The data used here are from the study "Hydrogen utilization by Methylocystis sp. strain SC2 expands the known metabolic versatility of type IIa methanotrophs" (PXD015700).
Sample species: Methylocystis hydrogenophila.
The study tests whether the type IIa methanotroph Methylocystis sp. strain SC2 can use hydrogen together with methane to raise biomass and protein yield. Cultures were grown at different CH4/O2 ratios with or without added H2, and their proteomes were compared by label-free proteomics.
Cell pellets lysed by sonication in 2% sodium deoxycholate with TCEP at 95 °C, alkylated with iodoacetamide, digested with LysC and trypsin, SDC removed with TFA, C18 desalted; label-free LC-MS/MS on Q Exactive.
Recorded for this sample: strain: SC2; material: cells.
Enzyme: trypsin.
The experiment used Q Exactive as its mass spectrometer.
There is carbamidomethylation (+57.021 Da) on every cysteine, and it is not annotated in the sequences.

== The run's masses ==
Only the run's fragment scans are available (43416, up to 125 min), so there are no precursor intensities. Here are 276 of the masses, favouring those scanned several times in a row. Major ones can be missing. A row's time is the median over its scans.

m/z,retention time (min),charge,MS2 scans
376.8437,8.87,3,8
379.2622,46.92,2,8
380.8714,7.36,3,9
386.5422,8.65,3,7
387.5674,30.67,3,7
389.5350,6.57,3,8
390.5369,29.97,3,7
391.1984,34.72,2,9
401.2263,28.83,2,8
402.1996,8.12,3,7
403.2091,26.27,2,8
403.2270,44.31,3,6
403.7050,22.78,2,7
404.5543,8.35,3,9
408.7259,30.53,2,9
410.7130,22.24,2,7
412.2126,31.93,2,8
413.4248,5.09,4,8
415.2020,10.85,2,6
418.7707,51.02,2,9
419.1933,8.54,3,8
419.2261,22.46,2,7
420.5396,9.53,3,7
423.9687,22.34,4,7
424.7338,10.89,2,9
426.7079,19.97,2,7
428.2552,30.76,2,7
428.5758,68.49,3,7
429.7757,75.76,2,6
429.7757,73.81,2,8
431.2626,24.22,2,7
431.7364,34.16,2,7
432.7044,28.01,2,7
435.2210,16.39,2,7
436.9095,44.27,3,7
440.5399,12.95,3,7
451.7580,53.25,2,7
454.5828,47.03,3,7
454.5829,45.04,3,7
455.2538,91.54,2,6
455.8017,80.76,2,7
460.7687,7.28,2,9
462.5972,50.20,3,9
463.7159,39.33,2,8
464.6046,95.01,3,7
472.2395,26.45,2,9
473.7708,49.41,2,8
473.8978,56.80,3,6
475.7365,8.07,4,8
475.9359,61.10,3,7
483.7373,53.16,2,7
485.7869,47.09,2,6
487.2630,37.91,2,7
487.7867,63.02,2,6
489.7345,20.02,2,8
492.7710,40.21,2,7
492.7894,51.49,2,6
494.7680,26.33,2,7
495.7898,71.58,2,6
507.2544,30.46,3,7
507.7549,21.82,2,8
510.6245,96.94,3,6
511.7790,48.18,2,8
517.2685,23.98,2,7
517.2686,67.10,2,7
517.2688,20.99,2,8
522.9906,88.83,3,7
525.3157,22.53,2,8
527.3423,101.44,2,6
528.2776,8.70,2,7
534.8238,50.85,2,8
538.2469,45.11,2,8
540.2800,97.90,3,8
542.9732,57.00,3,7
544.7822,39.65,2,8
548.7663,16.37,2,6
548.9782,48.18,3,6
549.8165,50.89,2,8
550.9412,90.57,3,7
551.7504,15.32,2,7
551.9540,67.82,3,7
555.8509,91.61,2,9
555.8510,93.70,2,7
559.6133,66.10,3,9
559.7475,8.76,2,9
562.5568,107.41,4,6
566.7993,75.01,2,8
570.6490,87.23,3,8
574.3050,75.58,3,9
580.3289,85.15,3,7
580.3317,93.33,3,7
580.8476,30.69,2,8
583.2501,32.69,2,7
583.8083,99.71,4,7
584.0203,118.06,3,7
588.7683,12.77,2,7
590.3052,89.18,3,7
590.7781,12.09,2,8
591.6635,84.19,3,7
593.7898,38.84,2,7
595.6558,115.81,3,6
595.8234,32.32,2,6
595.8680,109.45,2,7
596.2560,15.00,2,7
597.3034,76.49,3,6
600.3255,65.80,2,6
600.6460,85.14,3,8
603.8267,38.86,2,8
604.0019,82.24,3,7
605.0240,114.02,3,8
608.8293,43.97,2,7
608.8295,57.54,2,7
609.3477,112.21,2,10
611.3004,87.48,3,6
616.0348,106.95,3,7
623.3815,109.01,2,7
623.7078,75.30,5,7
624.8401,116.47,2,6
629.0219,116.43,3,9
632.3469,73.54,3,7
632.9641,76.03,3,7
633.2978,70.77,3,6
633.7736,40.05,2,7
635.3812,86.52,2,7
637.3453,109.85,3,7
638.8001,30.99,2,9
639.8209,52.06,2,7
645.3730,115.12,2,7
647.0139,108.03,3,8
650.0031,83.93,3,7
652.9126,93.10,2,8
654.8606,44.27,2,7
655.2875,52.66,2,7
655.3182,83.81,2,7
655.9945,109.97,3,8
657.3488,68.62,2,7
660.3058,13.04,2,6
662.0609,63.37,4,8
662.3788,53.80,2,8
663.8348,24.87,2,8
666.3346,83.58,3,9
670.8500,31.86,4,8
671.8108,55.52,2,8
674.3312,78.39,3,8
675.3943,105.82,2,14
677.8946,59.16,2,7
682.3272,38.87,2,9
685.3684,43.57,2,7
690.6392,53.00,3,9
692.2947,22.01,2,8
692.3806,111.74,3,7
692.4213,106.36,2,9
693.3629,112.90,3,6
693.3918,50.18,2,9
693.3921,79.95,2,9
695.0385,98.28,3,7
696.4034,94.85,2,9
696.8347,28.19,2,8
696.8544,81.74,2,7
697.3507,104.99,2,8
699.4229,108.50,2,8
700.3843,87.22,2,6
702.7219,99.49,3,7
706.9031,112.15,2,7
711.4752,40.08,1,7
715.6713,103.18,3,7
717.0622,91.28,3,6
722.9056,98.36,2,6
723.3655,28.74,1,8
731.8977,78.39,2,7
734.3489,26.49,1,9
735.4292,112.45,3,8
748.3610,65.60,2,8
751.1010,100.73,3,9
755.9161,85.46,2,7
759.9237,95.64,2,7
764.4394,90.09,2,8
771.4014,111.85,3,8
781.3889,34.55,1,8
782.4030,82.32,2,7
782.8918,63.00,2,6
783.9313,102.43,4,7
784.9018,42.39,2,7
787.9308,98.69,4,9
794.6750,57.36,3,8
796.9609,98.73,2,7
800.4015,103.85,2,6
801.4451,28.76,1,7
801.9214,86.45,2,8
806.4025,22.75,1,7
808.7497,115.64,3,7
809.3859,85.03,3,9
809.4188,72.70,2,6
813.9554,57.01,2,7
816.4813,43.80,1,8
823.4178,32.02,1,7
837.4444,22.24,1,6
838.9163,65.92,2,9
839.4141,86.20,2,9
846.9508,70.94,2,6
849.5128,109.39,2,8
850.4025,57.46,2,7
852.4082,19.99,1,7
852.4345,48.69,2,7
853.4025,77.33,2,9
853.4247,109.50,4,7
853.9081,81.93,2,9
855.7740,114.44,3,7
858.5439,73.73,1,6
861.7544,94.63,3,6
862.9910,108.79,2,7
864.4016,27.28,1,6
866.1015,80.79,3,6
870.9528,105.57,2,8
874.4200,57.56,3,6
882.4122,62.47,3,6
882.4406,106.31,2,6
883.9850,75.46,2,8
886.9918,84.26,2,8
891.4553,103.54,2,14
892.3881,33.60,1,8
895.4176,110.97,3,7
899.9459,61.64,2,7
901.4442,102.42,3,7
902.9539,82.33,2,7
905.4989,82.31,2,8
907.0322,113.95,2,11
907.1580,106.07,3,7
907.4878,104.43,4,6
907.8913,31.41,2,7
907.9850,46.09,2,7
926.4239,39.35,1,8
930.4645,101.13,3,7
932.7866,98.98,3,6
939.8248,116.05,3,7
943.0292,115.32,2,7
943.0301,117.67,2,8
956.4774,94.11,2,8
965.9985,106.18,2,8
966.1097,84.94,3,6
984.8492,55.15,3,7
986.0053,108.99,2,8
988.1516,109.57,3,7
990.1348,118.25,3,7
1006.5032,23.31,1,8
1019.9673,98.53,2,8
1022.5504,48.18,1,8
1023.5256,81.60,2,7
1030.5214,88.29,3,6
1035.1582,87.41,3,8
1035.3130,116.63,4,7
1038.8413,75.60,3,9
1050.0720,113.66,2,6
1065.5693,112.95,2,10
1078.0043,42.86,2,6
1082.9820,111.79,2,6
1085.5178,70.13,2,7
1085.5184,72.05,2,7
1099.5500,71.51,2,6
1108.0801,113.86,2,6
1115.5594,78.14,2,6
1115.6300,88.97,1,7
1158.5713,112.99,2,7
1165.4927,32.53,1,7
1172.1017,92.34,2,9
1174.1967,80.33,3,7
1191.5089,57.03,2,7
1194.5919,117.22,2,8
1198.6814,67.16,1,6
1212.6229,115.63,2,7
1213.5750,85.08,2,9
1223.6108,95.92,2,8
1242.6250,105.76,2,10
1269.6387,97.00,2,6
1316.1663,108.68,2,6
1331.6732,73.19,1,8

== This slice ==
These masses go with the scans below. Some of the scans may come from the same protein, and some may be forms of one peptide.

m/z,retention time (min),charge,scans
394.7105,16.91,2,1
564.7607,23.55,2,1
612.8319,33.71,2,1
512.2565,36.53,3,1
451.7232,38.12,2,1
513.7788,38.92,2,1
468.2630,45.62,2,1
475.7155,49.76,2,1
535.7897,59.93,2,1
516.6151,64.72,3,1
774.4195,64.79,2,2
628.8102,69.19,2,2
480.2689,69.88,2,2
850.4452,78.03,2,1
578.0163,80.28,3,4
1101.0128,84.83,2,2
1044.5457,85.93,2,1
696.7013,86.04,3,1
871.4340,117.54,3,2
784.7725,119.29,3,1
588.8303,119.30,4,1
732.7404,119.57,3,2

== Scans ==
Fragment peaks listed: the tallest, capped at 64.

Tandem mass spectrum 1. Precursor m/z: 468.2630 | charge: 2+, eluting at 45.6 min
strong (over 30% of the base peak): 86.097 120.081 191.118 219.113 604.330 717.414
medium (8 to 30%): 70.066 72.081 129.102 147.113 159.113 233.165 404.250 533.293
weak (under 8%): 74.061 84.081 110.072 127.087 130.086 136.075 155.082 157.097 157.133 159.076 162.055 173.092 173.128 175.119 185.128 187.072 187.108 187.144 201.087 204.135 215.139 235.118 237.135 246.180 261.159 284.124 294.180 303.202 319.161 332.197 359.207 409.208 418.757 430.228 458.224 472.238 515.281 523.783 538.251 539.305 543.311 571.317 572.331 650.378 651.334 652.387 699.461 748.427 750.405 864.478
Peptide matches:
- AFLAETGVK, confident, 99%
Protein: TlpA family protein disulfide reductase (F7D13_09945, A0ABX6EID8, Methylocystis rosea)
Assignments: imm(V) = 72.081; imm(T) = 74.061; imm(K-NH3) = 84.081; imm(L/I) = 86.097; imm(F) = 120.081; y1-H2O = 129.102; y1-NH3 = 130.086; y1 = 147.113; int GV = 157.097; int LA-CO = 157.133; int TG = 159.076; int AE-CO = 173.092; int LA = 185.128; a2 = 191.118; int AE = 201.087; b2 = 219.113; int FL-CO = 233.165; y2 = 246.180; int FL = 261.159; y3 = 303.202; b3 = 332.197; y7 2+ = 359.207; y4 = 404.250; y5-H2O = 515.281; y5 = 533.293; y6 = 604.330; y7 = 717.414; y8 = 864.478

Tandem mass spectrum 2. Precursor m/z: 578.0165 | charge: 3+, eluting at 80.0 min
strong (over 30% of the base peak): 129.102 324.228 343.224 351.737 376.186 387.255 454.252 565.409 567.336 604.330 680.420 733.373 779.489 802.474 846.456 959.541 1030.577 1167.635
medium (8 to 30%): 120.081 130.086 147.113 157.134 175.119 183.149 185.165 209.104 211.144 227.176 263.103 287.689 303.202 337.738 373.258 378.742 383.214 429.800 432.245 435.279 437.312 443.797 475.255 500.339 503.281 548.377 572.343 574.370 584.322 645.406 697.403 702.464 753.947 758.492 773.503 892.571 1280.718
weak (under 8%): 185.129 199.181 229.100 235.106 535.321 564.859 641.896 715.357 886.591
Peptide matches: unknown
Several fragments fit a peptide of similar m/z: FDLVLLAAHR, 2+, precursor 577.84. Ions: y1 = 175.119; b2 = 263.103; b3 = 376.186; y3 = 383.214; y4 = 454.252; b4 = 475.255; y5 = 567.336; y6 = 680.420; y7 = 779.489; y8 = 892.571

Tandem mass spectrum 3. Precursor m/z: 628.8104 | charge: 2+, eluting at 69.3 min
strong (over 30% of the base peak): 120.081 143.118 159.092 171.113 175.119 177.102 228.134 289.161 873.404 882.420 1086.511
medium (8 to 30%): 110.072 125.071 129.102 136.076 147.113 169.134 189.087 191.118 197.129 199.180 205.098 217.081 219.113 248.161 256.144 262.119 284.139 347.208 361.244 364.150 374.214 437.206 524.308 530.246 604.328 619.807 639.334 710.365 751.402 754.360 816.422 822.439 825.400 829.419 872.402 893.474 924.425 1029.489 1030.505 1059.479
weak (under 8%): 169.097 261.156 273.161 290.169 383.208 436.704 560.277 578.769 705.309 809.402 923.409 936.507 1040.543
Peptide matches:
- GLGFGADDYLTK, confident, 99%
Protein: Cell cycle response regulator CtrA (EHO51_01805, A0A3G8M359, Methylocystis rosea)
Assignments: imm(F) = 120.081; y1-H2O = 129.102; imm(Y) = 136.076; a2 = 143.118; y1 = 147.113; b2 = 171.113; int GF-CO = 177.102; int GF = 205.098; b3 = 228.134; y2 = 248.161; int GFG = 262.119; y3 = 361.244; y4 = 524.308; parent-H2O 2+ = 619.807; y5 = 639.334; y6 = 754.360; y7 = 825.400; y8 = 882.420; y9 = 1029.489; y10 = 1086.511

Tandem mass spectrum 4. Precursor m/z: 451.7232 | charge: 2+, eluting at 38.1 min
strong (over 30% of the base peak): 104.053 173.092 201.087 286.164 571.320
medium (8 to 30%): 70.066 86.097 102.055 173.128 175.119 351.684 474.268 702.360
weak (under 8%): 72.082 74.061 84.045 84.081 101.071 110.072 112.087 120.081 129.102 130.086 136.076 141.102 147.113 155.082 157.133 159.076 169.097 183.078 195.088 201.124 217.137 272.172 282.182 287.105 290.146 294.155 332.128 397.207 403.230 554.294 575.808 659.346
Peptide matches:
- AEMPALDR, confident, 99%
Protein: TlpA family protein disulfide reductase (F7D13_09945, A0ABX6EID8, Methylocystis rosea)
Assignments: imm(P) = 70.066; imm(E-H2O) = 84.045; imm(L/I) = 86.097; imm(E) = 102.055; imm(M) = 104.053; imm(R-NH3) = 112.087; int PA-CO = 141.102; int PA = 169.097; a2 = 173.092; y1 = 175.119; b2-H2O = 183.078; b2 = 201.087; int PAL = 282.182; y5 2+ = 286.164; y2 = 290.146; b3 = 332.128; y6 2+ = 351.684; int PALD = 397.207; y3 = 403.230; y4 = 474.268; y5-NH3 = 554.294; y5 = 571.320; y6 = 702.360

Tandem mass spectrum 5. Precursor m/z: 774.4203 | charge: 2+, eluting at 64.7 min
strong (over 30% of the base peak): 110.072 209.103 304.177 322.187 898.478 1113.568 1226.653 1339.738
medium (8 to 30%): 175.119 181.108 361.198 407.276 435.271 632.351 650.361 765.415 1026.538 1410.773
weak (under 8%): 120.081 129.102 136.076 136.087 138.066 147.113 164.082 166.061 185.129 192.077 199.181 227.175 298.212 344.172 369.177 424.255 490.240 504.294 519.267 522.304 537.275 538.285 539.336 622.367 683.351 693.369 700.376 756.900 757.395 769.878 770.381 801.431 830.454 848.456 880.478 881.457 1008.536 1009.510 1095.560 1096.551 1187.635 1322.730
Peptide matches:
- HALISQPTPIEWR, confident, 99%
Protein: Lon protease (lon, A0ABX6ELR3, Methylocystis rosea)
Assignments: imm(H) = 110.072; y1 = 175.119; a2 = 181.108; int AL = 185.129; int LI-CO = 199.181; b2 = 209.103; int LI = 227.175; int ALI = 298.212; b3-H2O = 304.177; b3 = 322.187; y2-NH3 = 344.172; y2 = 361.198; a4 = 407.276; b4 = 435.271; y3 = 490.240; b5-H2O = 504.294; b5 = 522.304; int PTPIE = 538.285; a6 = 622.367; b6-H2O = 632.351; b6 = 650.361; y5-NH3 = 683.351; y5 = 700.376; parent-H2O 2+ = 765.415; y6 = 801.431; b8-H2O = 830.454; b8 = 848.456; y7-NH3 = 881.457; y7 = 898.478; y8-NH3 = 1009.510; y8 = 1026.538; y9-H2O = 1095.560; y9-NH3 = 1096.551; y9 = 1113.568; b11 = 1187.635; y10 = 1226.653; y11 = 1339.738; y12 = 1410.773

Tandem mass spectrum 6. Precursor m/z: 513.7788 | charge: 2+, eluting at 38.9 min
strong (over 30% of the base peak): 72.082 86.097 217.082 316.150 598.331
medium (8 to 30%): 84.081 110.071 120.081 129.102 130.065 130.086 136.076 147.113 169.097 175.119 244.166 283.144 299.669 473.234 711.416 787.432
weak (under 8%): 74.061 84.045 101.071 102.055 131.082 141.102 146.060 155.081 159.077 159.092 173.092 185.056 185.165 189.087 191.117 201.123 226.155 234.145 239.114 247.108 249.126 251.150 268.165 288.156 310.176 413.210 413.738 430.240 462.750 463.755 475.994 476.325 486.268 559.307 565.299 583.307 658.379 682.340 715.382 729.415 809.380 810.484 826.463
Peptide matches:
- TDVLPAPSAR, tentative, 45%
- other, tentative, 55%
Protein: LPS export ABC transporter periplasmic protein LptC (lptC, A0ABX6ELY6, Methylocystis rosea), if the peptide is right
Assignments: imm(V) = 72.082; a1 = 74.061; imm(L/I) = 86.097; int SA-CO = 131.082; int PA-CO = 141.102; int SA = 159.077; int PA = 169.097; y1 = 175.119; a2 = 189.087; b2 = 217.082; a3 = 288.156; y6 2+ = 299.669; b3 = 316.150; y4-NH3 = 413.210; y4 = 430.240; y6 = 598.331; y7 = 711.416; y8 = 810.484

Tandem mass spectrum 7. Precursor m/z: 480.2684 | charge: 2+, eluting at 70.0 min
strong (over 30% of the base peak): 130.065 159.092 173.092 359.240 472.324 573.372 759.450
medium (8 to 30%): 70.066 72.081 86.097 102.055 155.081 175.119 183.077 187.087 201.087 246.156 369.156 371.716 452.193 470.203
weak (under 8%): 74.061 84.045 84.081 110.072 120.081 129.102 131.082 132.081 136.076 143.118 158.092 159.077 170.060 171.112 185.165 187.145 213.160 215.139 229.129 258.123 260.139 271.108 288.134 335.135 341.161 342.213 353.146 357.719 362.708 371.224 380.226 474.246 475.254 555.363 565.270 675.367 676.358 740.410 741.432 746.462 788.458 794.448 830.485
Peptide matches:
- EAWTLLAR, confident, 99%
Protein: Sigma-70 family RNA polymerase sigma factor (EHO51_20035, A0A3G8MC95, Methylocystis rosea)
Assignments: imm(T) = 74.061; imm(E-H2O) = 84.045; imm(L/I) = 86.097; a1 = 102.055; y1-NH3 = 158.092; imm(W) = 159.092; a2 = 173.092; y1 = 175.119; b2-H2O = 183.077; int TL-CO = 187.145; b2 = 201.087; int TL = 215.139; y2-NH3 = 229.129; y2 = 246.156; int AW = 258.123; int WT-CO = 260.139; int WT = 288.134; y3-NH3 = 342.213; y3 = 359.240; b3-H2O = 369.156; y6-H2O 2+ = 371.224; y6-NH3 2+ = 371.716; y6 2+ = 380.226; b4-H2O = 470.203; y4 = 472.324; y5-H2O = 555.363; y5 = 573.372; y6 = 759.450; y7 = 830.485

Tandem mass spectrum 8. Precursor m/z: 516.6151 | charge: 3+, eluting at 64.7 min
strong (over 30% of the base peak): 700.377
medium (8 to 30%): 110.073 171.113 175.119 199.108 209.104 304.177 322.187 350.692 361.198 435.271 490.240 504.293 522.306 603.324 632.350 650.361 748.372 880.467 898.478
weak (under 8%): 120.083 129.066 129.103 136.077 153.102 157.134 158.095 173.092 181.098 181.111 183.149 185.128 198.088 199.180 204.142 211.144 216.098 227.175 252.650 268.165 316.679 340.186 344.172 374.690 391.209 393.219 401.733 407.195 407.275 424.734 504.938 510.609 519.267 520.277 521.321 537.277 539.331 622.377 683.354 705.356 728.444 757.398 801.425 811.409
The same neutral mass as scan 5, in a different charge state and at about the same time. Recurring here: that scan's b5, b6, y1, y2, y3, y5, y6 and y7.
Peptide matches:
- HALISQPTPIEWR, confident, 99%
Protein: Lon protease (lon, A0ABX6ELR3, Methylocystis rosea)
Assignments: imm(H) = 110.073; int AL-CO = 157.134; y1-NH3 = 158.095; int PT-CO = 171.113; y1 = 175.119; int PT-H2O = 181.098; a2 = 181.111; int PI-CO = 183.149; int AL = 185.128; int SQ-H2O = 198.088; int PT = 199.108; int LI-CO = 199.180; b2 = 209.104; int PI = 211.144; int SQ = 216.098; int LI = 227.175; b5-H2O 2+ = 252.650; b3-H2O = 304.177; b6-H2O 2+ = 316.679; b3 = 322.187; int PIE = 340.186; y2-NH3 = 344.172; y5 2+ = 350.692; y2 = 361.198; a4 = 407.275; b8 2+ = 424.734; b4 = 435.271; y3 = 490.240; b5-H2O = 504.293; parent-H2O 3+ = 510.609; b5 = 522.306; y4 = 603.324; b6-H2O = 632.350; b6 = 650.361; y5-NH3 = 683.354; y5 = 700.377; y6 = 801.425; y7-H2O = 880.467; y7 = 898.478

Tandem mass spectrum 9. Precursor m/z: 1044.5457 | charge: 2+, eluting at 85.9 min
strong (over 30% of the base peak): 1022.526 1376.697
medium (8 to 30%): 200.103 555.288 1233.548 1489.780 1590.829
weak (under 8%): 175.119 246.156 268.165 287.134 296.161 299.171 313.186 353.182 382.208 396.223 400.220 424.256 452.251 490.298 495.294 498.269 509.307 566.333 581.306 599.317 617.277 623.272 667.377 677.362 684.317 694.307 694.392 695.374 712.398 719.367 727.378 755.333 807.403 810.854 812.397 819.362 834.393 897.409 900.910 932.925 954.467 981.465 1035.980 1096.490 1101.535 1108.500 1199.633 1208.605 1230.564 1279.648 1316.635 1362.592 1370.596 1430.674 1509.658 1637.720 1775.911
Peptide matches:
- AQLGQTLPAWPIQEPGPER, confident, 99%
Protein: Sigma-70 family RNA polymerase sigma factor (EHO51_20035, A0A3G8MC95, Methylocystis rosea)
Assignments: y1 = 175.119; b2 = 200.103; y2-NH3 = 287.134; b3-NH3 = 296.161; int QLG = 299.171; b3 = 313.186; b4-NH3 = 353.182; int LGQT = 400.220; b5 = 498.269; y5 = 555.288; b6-H2O = 581.306; b6 = 599.317; b7-H2O = 694.392; b7-NH3 = 695.374; b7 = 712.398; y7 = 812.397; y9 = 1022.526; y10 = 1208.605; y11 = 1279.648; y12 = 1376.697; y13 = 1489.780; y14 = 1590.829; y16 = 1775.911

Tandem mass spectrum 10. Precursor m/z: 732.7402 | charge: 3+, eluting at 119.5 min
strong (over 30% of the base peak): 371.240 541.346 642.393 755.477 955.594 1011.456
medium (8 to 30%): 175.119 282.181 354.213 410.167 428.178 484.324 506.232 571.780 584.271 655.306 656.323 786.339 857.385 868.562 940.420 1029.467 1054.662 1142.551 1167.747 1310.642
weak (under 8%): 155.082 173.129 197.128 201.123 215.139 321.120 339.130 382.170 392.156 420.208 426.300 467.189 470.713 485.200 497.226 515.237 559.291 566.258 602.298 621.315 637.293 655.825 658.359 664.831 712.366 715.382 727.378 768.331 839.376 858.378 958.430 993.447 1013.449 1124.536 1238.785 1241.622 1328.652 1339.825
Peptide matches:
- DGPSAGVAMATAIVSIITGIPVR, confident, 99%
Protein: Lon protease (lon, A0ABX6ELR3, Methylocystis rosea)
Assignments: int GP = 155.082; int SI-CO = 173.129; y1 = 175.119; int PV = 197.128; int SI = 201.123; int IT = 215.139; b4-H2O = 339.130; y3-NH3 = 354.213; y3 = 371.240; b5-H2O = 410.167; b5 = 428.178; b6-H2O = 467.189; y4 = 484.324; b6 = 485.200; y5 = 541.346; b7-H2O = 566.258; b7 = 584.271; b8-H2O = 637.293; y6 = 642.393; b8 = 655.306; y7 = 755.477; b9-H2O = 768.331; b9 = 786.339; b10-H2O = 839.376; b10 = 857.385; y8 = 868.562; b11-H2O = 940.420; y9 = 955.594; b11 = 958.430; b12-H2O = 1011.456; b12 = 1029.467; y10 = 1054.662; b13-H2O = 1124.536; b13 = 1142.551; y11 = 1167.747; y12 = 1238.785; b14 = 1241.622; b15-H2O = 1310.642; b15 = 1328.652; y13 = 1339.825

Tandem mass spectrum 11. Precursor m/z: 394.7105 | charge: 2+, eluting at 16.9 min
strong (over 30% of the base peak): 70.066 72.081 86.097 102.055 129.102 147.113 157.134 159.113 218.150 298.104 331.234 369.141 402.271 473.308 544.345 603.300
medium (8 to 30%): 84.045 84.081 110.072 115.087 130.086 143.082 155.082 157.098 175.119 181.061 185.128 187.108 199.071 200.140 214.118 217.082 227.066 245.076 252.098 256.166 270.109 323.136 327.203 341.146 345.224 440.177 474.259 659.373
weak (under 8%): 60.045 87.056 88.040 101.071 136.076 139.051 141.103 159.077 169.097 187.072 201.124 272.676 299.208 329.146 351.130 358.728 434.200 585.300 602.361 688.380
Peptide matches:
- EDAAAIAK, confident, 99%
Protein: Lon protease (lon, A0ABX6ELR3, Methylocystis rosea)
Assignments: imm(E-H2O) = 84.045; imm(K-NH3) = 84.081; imm(L/I) = 86.097; imm(D) = 88.040; a1 = 102.055; int AA-CO = 115.087; y1-H2O = 129.102; y1-NH3 = 130.086; int AA = 143.082; y1 = 147.113; int AI-CO = 157.134; int DA-CO = 159.077; int AI = 185.128; int DA = 187.072; y2-H2O = 200.140; y2-NH3 = 201.124; int AAA = 214.118; a2 = 217.082; y2 = 218.150; b2-H2O = 227.066; b2 = 245.076; int AAI = 256.166; y6 2+ = 272.676; b3-H2O = 298.104; int AAAI = 327.203; int DAAA = 329.146; y3 = 331.234; b4-H2O = 369.141; y4 = 402.271; b5-H2O = 440.177; y5 = 473.308; y6 = 544.345; y7 = 659.373

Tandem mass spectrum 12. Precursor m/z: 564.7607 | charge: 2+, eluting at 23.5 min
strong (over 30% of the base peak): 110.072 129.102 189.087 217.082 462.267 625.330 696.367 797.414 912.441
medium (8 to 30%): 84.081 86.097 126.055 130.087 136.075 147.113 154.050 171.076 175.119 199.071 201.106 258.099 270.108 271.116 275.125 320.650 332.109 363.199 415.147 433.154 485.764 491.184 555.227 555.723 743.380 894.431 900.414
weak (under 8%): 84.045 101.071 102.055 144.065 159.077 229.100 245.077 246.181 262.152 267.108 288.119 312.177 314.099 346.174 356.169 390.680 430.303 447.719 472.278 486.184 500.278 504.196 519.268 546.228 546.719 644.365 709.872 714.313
Peptide matches:
- SEDTAYVTSR, confident, 99%
Protein: Alpha/beta hydrolase (F7D13_09020, A0ABX6EL54, Methylocystis rosea)
Assignments: imm(E-H2O) = 84.045; imm(E) = 102.055; imm(Y) = 136.075; y1 = 175.119; a2 = 189.087; b2-H2O = 199.071; b2 = 217.082; int ED = 245.077; y2 = 262.152; int DTA-H2O = 270.108; int DTA = 288.119; b3-H2O = 314.099; b3 = 332.109; y3-NH3 = 346.174; y3 = 363.199; b4-H2O = 415.147; b4 = 433.154; y8-H2O 2+ = 447.719; y4 = 462.267; b5-H2O = 486.184; b5 = 504.196; y5 = 625.330; y6 = 696.367; y7 = 797.414; y8-H2O = 894.431; y8 = 912.441

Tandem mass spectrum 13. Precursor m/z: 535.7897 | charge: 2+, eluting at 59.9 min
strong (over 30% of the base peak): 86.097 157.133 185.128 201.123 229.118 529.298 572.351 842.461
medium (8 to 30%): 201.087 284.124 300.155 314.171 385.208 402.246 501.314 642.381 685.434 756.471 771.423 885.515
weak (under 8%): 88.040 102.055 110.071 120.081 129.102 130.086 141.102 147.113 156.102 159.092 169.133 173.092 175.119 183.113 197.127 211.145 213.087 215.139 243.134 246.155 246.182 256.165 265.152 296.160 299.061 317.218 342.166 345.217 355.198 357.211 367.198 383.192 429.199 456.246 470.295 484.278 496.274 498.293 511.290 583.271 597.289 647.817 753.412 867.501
Peptide matches:
- DLAEIPDAVK, confident, 99%
Protein: Lon protease (lon, A0ABX6ELR3, Methylocystis rosea)
Assignments: imm(L/I) = 86.097; a1 = 88.040; imm(E) = 102.055; y1-H2O = 129.102; y1-NH3 = 130.086; y1 = 147.113; int LA-CO = 157.133; int AE-CO = 173.092; int LA = 185.128; int AE = 201.087; a2 = 201.123; int IP = 211.145; int PD = 213.087; int EI-CO = 215.139; b2 = 229.118; int EI = 243.134; y2 = 246.182; y5 2+ = 265.152; int PDA = 284.124; int LAE-H2O = 296.160; b3 = 300.155; int LAE = 314.171; y3 = 317.218; int PDAV = 383.192; b4 = 429.199; y5-H2O = 511.290; y5 = 529.298; y6 = 642.381; y7-H2O = 753.412; y7 = 771.423; y8 = 842.461

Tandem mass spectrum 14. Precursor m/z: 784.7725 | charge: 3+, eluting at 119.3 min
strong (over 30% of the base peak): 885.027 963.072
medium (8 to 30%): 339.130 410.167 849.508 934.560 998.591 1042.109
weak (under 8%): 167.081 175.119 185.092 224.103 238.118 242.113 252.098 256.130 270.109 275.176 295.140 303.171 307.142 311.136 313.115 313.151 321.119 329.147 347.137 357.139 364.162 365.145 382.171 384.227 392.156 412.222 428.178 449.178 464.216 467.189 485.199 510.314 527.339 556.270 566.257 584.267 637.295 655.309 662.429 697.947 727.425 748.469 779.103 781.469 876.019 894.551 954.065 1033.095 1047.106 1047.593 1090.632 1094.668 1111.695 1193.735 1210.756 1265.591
Relative to scan 10, the neutral mass is about 156.10 Da heavier. Shared peaks include that scan's b5, b6, b7, b8 and y1. Shifted by that mass: scan 10's y3 to 527.339 (y4 here), y9 to 1111.695 (y10 here), y10 to 1210.756 (y11 here).
Peptide matches:
- DGPSAGVAMATAIVSIITGIPVRR, confident, 99%
Protein: Lon protease (lon, A0ABX6ELR3, Methylocystis rosea)
Assignments: int PS-H2O = 167.081; y1 = 175.119; int PS = 185.092; int PSA-H2O = 238.118; a3 = 242.113; b3-H2O = 252.098; int PSA = 256.130; b3 = 270.109; int GPSA = 313.151; a4 = 329.147; b4-H2O = 339.130; b4 = 357.139; b5-H2O = 410.167; int PSAGV = 412.222; b5 = 428.178; b6-H2O = 467.189; b6 = 485.199; y4-NH3 = 510.314; y4 = 527.339; a7 = 556.270; b7-H2O = 566.257; b7 = 584.267; b8-H2O = 637.295; b8 = 655.309; y12 2+ = 662.429; y13 2+ = 697.947; y22 3+ = 727.425; y14 2+ = 748.469; parent-NH3 3+ = 779.103; y7-NH3 = 781.469; y16 2+ = 849.508; y17-H2O 2+ = 876.019; y17 2+ = 885.027; y8-NH3 = 894.551; y18 2+ = 934.560; y19-H2O 2+ = 954.065; y19 2+ = 963.072; y20 2+ = 998.591; y21-H2O 2+ = 1033.095; y21 2+ = 1042.109; y22 2+ = 1090.632; y10-NH3 = 1094.668; y10 = 1111.695; y11-NH3 = 1193.735; y11 = 1210.756

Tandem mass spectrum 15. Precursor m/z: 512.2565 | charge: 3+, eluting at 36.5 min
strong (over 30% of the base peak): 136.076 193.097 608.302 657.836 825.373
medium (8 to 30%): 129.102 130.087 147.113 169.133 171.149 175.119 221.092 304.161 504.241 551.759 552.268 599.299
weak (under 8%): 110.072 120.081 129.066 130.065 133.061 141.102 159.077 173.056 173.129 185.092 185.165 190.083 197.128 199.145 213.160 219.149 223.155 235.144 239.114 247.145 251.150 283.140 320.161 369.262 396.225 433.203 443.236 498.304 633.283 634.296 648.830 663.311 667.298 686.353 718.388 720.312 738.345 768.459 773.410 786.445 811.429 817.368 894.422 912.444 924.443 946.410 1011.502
Peptide matches:
- GYVLREPSEAEER, confident, 99%
Protein: Cell cycle response regulator CtrA (EHO51_01805, A0A3G8M359, Methylocystis rosea)
Assignments: imm(Y) = 136.076; y1 = 175.119; int PS = 185.092; int VL-CO = 185.165; a2 = 193.097; int VL = 213.160; b2 = 221.092; y2 = 304.161; b3 = 320.161; int VLR = 369.262; y3 = 433.203; int VLRE = 498.304; y4 = 504.241; y9 2+ = 551.759; y10-H2O 2+ = 599.299; y10 2+ = 608.302; y5 = 633.283; y11-H2O 2+ = 648.830; y11 2+ = 657.836; b6 = 718.388; y6 = 720.312; y7 = 817.368; y8 = 946.410

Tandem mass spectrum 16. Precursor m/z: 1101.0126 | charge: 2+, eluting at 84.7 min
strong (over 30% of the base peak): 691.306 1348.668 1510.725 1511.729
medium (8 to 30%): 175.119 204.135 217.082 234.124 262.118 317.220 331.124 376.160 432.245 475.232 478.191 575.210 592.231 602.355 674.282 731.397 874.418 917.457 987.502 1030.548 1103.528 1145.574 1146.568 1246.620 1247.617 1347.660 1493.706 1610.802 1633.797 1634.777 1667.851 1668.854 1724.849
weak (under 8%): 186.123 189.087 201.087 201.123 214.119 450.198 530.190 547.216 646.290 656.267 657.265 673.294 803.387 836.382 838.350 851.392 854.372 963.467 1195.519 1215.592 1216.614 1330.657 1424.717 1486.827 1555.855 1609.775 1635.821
Peptide matches:
- SENFNVYTTDLGEEGIDLGK, confident, 99%
Protein: Cell cycle response regulator CtrA (EHO51_01805, A0A3G8M359, Methylocystis rosea)
Assignments: y2-H2O = 186.123; a2 = 189.087; y2 = 204.135; int NV = 214.119; b2 = 217.082; int NF-CO = 234.124; int NF = 262.118; y3 = 317.220; b3 = 331.124; int NFN = 376.160; y4 = 432.245; a4 = 450.198; int NFNV = 475.232; b4 = 478.191; b5-NH3 = 575.210; b5 = 592.231; y6 = 602.355; b6-H2O = 673.294; b6-NH3 = 674.282; b6 = 691.306; y7 = 731.397; b7 = 854.372; y9 = 917.457; y10 = 1030.548; y11 = 1145.574; y11 iso1 = 1146.568; y12 = 1246.620; y12 iso1 = 1247.617; y13-NH3 = 1330.657; y13 = 1347.660; y14-NH3 = 1493.706; y14 = 1510.725; y15 = 1609.775

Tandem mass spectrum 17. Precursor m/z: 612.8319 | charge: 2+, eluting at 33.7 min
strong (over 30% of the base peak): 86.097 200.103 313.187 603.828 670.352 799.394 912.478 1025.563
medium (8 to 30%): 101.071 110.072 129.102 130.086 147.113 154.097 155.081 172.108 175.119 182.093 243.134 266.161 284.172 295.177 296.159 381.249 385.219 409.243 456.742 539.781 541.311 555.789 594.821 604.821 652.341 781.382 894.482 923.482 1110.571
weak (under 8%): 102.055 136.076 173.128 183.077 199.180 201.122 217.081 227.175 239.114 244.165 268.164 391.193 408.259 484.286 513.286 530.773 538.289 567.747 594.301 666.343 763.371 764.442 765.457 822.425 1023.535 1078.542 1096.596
Peptide matches:
- QALLEEGVTHK, confident, 99%
Protein: Sigma-70 family RNA polymerase sigma factor (EHO51_20035, A0A3G8MC95, Methylocystis rosea)
Assignments: imm(L/I) = 86.097; a1 = 101.071; imm(E) = 102.055; imm(H) = 110.072; y1-H2O = 129.102; y1-NH3 = 130.086; y1 = 147.113; a2 = 172.108; int VT-CO = 173.128; b2-H2O = 182.093; b2-NH3 = 183.077; int LL-CO = 199.180; b2 = 200.103; int VT = 201.122; int LL = 227.175; int TH = 239.114; int LE = 243.134; y2-H2O = 266.161; y2 = 284.172; b3-H2O = 295.177; b3-NH3 = 296.159; b3 = 313.187; y3 = 385.219; y7-H2O 2+ = 391.193; b4-H2O = 408.259; b4-NH3 = 409.243; y8 2+ = 456.742; y4 = 484.286; y9 2+ = 513.286; b10-H2O 2+ = 530.773; b5-NH3 = 538.289; b10 2+ = 539.781; y5 = 541.311; parent-H2O 2+ = 603.828; y6-H2O = 652.341; b6-H2O = 666.343; y6 = 670.352; y7-H2O = 781.382; y7 = 799.394; y8 = 912.478; b9-H2O = 923.482; y9 = 1025.563; y10 = 1096.596

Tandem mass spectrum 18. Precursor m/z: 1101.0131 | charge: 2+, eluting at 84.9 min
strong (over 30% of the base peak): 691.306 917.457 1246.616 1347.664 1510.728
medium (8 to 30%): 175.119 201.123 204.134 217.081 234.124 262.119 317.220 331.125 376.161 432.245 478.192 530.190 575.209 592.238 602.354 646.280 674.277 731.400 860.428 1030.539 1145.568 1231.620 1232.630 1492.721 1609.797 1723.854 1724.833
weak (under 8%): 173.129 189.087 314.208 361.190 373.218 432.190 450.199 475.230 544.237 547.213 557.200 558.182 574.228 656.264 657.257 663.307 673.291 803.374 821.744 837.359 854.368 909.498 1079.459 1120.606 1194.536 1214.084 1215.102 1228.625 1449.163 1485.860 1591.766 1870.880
Same precursor as scan 16 and at about the same time. Recurring here: scan 16's y7, y9, y10, y11, y12, y13, y14 and y15.
Peptide matches:
- SENFNVYTTDLGEEGIDLGK, confident, 99%
Protein: Cell cycle response regulator CtrA (EHO51_01805, A0A3G8M359, Methylocystis rosea)
Assignments: a2 = 189.087; y2 = 204.134; b2 = 217.081; int NF-CO = 234.124; int NF = 262.119; y3 = 317.220; b3 = 331.125; int FNV = 361.190; int NFN = 376.161; y4 = 432.245; a4 = 450.199; int NFNV = 475.230; b4 = 478.192; b5-H2O = 574.228; b5-NH3 = 575.209; b5 = 592.238; y6 = 602.354; a6 = 663.307; b6-H2O = 673.291; b6-NH3 = 674.277; b6 = 691.306; y7 = 731.400; b7 = 854.368; y8 = 860.428; y9 = 917.457; y10 = 1030.539; y11 = 1145.568; y12 = 1246.616; y13 = 1347.664; y14-H2O = 1492.721; y14 = 1510.728; y15 = 1609.797; y16 = 1723.854

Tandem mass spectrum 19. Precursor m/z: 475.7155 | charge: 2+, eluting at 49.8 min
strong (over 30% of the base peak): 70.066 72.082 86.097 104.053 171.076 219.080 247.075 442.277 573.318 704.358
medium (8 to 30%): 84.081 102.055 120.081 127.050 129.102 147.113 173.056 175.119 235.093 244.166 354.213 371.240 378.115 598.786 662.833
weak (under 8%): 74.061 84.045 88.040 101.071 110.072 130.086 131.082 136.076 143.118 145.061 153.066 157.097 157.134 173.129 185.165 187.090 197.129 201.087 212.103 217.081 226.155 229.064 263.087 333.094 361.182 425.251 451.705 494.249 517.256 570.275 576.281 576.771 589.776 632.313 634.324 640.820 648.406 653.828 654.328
Peptide matches:
- DMMMAPVR, confident, 99%
Protein: Alpha/beta hydrolase (F7D13_09020, A0ABX6EL54, Methylocystis rosea)
Assignments: imm(P) = 70.066; imm(V) = 72.082; a1 = 88.040; imm(M) = 104.053; y1 = 175.119; int PV = 197.129; a2 = 219.080; b2-H2O = 229.064; int MM-CO = 235.093; b2 = 247.075; int MM = 263.087; y3-NH3 = 354.213; y3 = 371.240; b3 = 378.115; y4-NH3 = 425.251; y4 = 442.277; y5 = 573.318; y6 = 704.358

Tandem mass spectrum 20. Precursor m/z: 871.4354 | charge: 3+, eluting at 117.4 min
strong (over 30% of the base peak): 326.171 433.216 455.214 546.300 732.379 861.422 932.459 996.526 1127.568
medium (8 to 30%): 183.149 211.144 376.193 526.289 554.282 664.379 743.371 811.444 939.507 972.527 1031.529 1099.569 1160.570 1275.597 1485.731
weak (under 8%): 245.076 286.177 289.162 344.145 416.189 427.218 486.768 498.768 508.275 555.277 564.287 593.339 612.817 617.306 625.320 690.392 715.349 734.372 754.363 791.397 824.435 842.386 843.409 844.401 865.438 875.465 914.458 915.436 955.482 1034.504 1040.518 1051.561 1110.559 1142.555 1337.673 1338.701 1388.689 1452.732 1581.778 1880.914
Peptide matches:
- TALVAHAFQGMPLDEVAEWLGSNR, confident, 99%
Protein: Sigma-70 family RNA polymerase sigma factor (EHO51_20035, A0A3G8MC95, Methylocystis rosea)
Assignments: int PL-CO = 183.149; int PL = 211.144; int DE = 245.076; b3 = 286.177; y2 = 289.162; int PLD = 326.171; int DEV = 344.145; y3 = 376.193; y4-NH3 = 416.189; y4 = 433.216; int PLDE = 455.214; b10 2+ = 498.768; y5 = 546.300; int PLDEV = 554.282; b11-H2O 2+ = 555.277; b11 2+ = 564.287; b6 = 593.339; b12 2+ = 612.817; int PLDEVA = 625.320; b7 = 664.379; y6-NH3 = 715.349; y6 = 732.379; y13-H2O 2+ = 734.372; y13 2+ = 743.371; b15 2+ = 791.397; b8 = 811.444; y7-H2O = 843.409; y7-NH3 = 844.401; y7 = 861.422; parent-H2O 3+ = 865.438; y8-NH3 = 915.436; y8 = 932.459; b9 = 939.507; b10 = 996.526; y9 = 1031.529; a11 = 1099.569; b11 = 1127.568; y10-H2O = 1142.555; y10 = 1160.570; y11 = 1275.597; y12 = 1388.689; b14 = 1452.732; y13 = 1485.731; b15 = 1581.778; b18 = 1880.914

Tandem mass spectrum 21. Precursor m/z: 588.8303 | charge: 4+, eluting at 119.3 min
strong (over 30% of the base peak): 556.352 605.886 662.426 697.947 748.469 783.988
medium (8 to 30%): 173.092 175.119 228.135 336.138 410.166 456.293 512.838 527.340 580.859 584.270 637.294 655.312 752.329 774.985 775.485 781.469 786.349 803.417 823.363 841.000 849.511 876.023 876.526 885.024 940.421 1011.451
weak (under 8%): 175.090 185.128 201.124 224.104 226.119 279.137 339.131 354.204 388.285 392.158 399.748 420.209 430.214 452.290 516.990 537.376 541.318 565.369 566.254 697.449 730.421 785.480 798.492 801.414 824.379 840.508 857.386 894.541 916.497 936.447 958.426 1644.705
Same neutral mass as scan 14, in a different charge state and at about the same time. Shared peaks include scan 14's b8, y1, y4, y12 2+, y13 2+, y14 2+, y16 2+ and y17 2+.
Peptide matches:
- DGPSAGVAMATAIVSIITGIPVRR, confident, 99%
Protein: Lon protease (lon, A0ABX6ELR3, Methylocystis rosea)
Assignments: int AT = 173.092; y1 = 175.119; int AI = 185.128; int SI = 201.124; int AGV = 228.135; b4-H2O = 339.131; y7 2+ = 399.748; b5-H2O = 410.166; y8 2+ = 456.293; y9 2+ = 512.838; y4 = 527.340; y10 2+ = 556.352; b7-H2O = 566.254; b7 = 584.270; y11 2+ = 605.886; b8-H2O = 637.294; b8 = 655.312; y12 2+ = 662.426; y6 = 697.449; y13 2+ = 697.947; y14 2+ = 748.469; y15-H2O 2+ = 774.985; y15-NH3 2+ = 775.485; y7-NH3 = 781.469; y15 2+ = 783.988; b9 = 786.349; y7 = 798.492; y16-H2O 2+ = 840.508; y16-NH3 2+ = 841.000; y16 2+ = 849.511; b10 = 857.386; y17-H2O 2+ = 876.023; y17-NH3 2+ = 876.526; y17 2+ = 885.024; y8-NH3 = 894.541; b11-H2O = 940.421; b11 = 958.426; b12-H2O = 1011.451

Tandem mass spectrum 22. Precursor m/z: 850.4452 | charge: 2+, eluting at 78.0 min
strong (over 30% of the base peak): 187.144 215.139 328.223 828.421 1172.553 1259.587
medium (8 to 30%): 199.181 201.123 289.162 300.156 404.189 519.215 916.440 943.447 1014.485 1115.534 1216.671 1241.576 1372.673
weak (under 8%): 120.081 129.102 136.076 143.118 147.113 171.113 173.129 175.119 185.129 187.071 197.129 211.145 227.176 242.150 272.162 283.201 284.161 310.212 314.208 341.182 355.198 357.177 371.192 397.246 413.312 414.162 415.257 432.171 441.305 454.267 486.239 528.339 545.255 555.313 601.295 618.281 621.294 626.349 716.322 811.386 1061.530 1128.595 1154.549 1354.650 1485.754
Peptide matches:
- TLLISGTADPLVDDNR, confident, 99%
Protein: Alpha/beta hydrolase (F7D13_09020, A0ABX6EL54, Methylocystis rosea)
Assignments: int IS-CO = 173.129; y1 = 175.119; int AD = 187.071; a2 = 187.144; b2-H2O = 197.129; int LL-CO = 199.181; int IS = 201.123; int PL = 211.145; b2 = 215.139; int LL = 227.176; y2 = 289.162; b3-H2O = 310.212; int LIS = 314.208; b3 = 328.223; y3 = 404.189; a4 = 413.312; b4 = 441.305; y4 = 519.215; b5 = 528.339; y5 = 618.281; y12-H2O 2+ = 621.294; y7 = 828.421; y8 = 943.447; y9 = 1014.485; y10 = 1115.534; y11-H2O = 1154.549; y11 = 1172.553; y12-H2O = 1241.576; y12 = 1259.587; y13-H2O = 1354.650; y13 = 1372.673; y14 = 1485.754

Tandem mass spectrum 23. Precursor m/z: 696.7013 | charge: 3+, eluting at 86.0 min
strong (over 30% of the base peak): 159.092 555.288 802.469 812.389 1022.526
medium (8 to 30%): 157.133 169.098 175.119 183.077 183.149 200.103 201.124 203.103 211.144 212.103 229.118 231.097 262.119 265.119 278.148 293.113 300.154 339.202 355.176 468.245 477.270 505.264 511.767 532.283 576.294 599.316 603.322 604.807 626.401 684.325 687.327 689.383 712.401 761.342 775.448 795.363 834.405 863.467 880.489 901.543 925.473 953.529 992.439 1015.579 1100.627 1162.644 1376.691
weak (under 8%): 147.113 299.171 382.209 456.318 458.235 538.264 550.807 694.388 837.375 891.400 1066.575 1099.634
The same neutral mass as scan 9, at another charge and at about the same time. The peaks in common include scan 9's b2, b6, b7, y1, y5, y7, y9 and y12.
Peptide matches:
- AQLGQTLPAWPIQEPGPER, confident, 99%
Protein: Sigma-70 family RNA polymerase sigma factor (EHO51_20035, A0A3G8MC95, Methylocystis rosea)
Assignments: imm(W) = 159.092; int PA = 169.098; y1 = 175.119; b2-NH3 = 183.077; int LP-CO = 183.149; b2 = 200.103; int LP = 211.144; y5 2+ = 278.148; int QLG = 299.171; int PIQ = 339.202; int PAW = 355.176; y4 = 458.235; int PIQE = 468.245; y9 2+ = 511.767; y5-NH3 = 538.264; y5 = 555.288; b6 = 599.316; y10 2+ = 604.807; y6 = 684.325; b7-H2O = 694.388; b7 = 712.401; y7-NH3 = 795.363; y7 = 812.389; b9-NH3 = 863.467; b9 = 880.489; y8 = 925.473; y9 = 1022.526; b10 = 1066.575; y12 = 1376.691

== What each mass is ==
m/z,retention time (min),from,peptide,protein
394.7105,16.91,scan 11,EDAAAIAK,lon
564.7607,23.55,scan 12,SEDTAYVTSR,Alpha/beta hydrolase (A0ABX6EL54)
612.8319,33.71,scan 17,QALLEEGVTHK,Sigma-70 family RNA polymerase sigma factor (A0A3G8MC95)
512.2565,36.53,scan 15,GYVLREPSEAEER,Cell cycle response regulator CtrA (A0A3G8M359)
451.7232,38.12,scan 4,AEMPALDR,TlpA family protein disulfide reductase (A0ABX6EID8)
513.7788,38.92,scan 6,TDVLPAPSAR (only a guess),"lptC, if the peptide is right"
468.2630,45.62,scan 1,AFLAETGVK,TlpA family protein disulfide reductase (A0ABX6EID8)
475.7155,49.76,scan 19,DMMMAPVR,Alpha/beta hydrolase (A0ABX6EL54)
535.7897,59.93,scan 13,DLAEIPDAVK,lon
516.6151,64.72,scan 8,HALISQPTPIEWR,lon
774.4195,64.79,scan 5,HALISQPTPIEWR,lon
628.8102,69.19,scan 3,GLGFGADDYLTK,Cell cycle response regulator CtrA (A0A3G8M359)
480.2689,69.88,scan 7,EAWTLLAR,Sigma-70 family RNA polymerase sigma factor (A0A3G8MC95)
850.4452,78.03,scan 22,TLLISGTADPLVDDNR,Alpha/beta hydrolase (A0ABX6EL54)
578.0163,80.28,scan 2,not assigned,-
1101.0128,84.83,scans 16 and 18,SENFNVYTTDLGEEGIDLGK,Cell cycle response regulator CtrA (A0A3G8M359)
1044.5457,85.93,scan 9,AQLGQTLPAWPIQEPGPER,Sigma-70 family RNA polymerase sigma factor (A0A3G8MC95)
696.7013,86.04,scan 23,AQLGQTLPAWPIQEPGPER,Sigma-70 family RNA polymerase sigma factor (A0A3G8MC95)
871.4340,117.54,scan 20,TALVAHAFQGMPLDEVAEWLGSNR,Sigma-70 family RNA polymerase sigma factor (A0A3G8MC95)
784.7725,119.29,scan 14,DGPSAGVAMATAIVSIITGIPVRR,lon
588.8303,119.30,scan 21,DGPSAGVAMATAIVSIITGIPVRR,lon
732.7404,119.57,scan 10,DGPSAGVAMATAIVSIITGIPVR,lon

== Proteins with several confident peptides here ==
- Scans 1 and 4: 2 peptides of TlpA family protein disulfide reductase (F7D13_09945, A0ABX6EID8, Methylocystis rosea). These scans cover residues 135-142 and 169-177 of its 242 residues.
- Scans 3, 15, 16 and 18: 3 peptides of Cell cycle response regulator CtrA (EHO51_01805, A0A3G8M359, Methylocystis rosea). These scans cover residues 22-41, 90-101 and 218-230 of its 233 residues.
- Scans 5, 8, 10, 11, 13, 14 and 21: 5 peptides of Lon protease (lon, A0ABX6ELR3, Methylocystis rosea). These scans cover residues 680-703, 747-756 and 773-793 of its 807 residues.
- Scans 7, 9, 17, 20 and 23: 4 peptides of Sigma-70 family RNA polymerase sigma factor (EHO51_20035, A0A3G8MC95, Methylocystis rosea). These scans cover residues 73-91, 97-104, 116-139 and 155-165 of its 193 residues.
- Scans 12, 19 and 22: 3 peptides of Alpha/beta hydrolase (F7D13_09020, A0ABX6EL54, Methylocystis rosea). These scans cover residues 51-58, 127-136 and 279-294 of its 346 residues.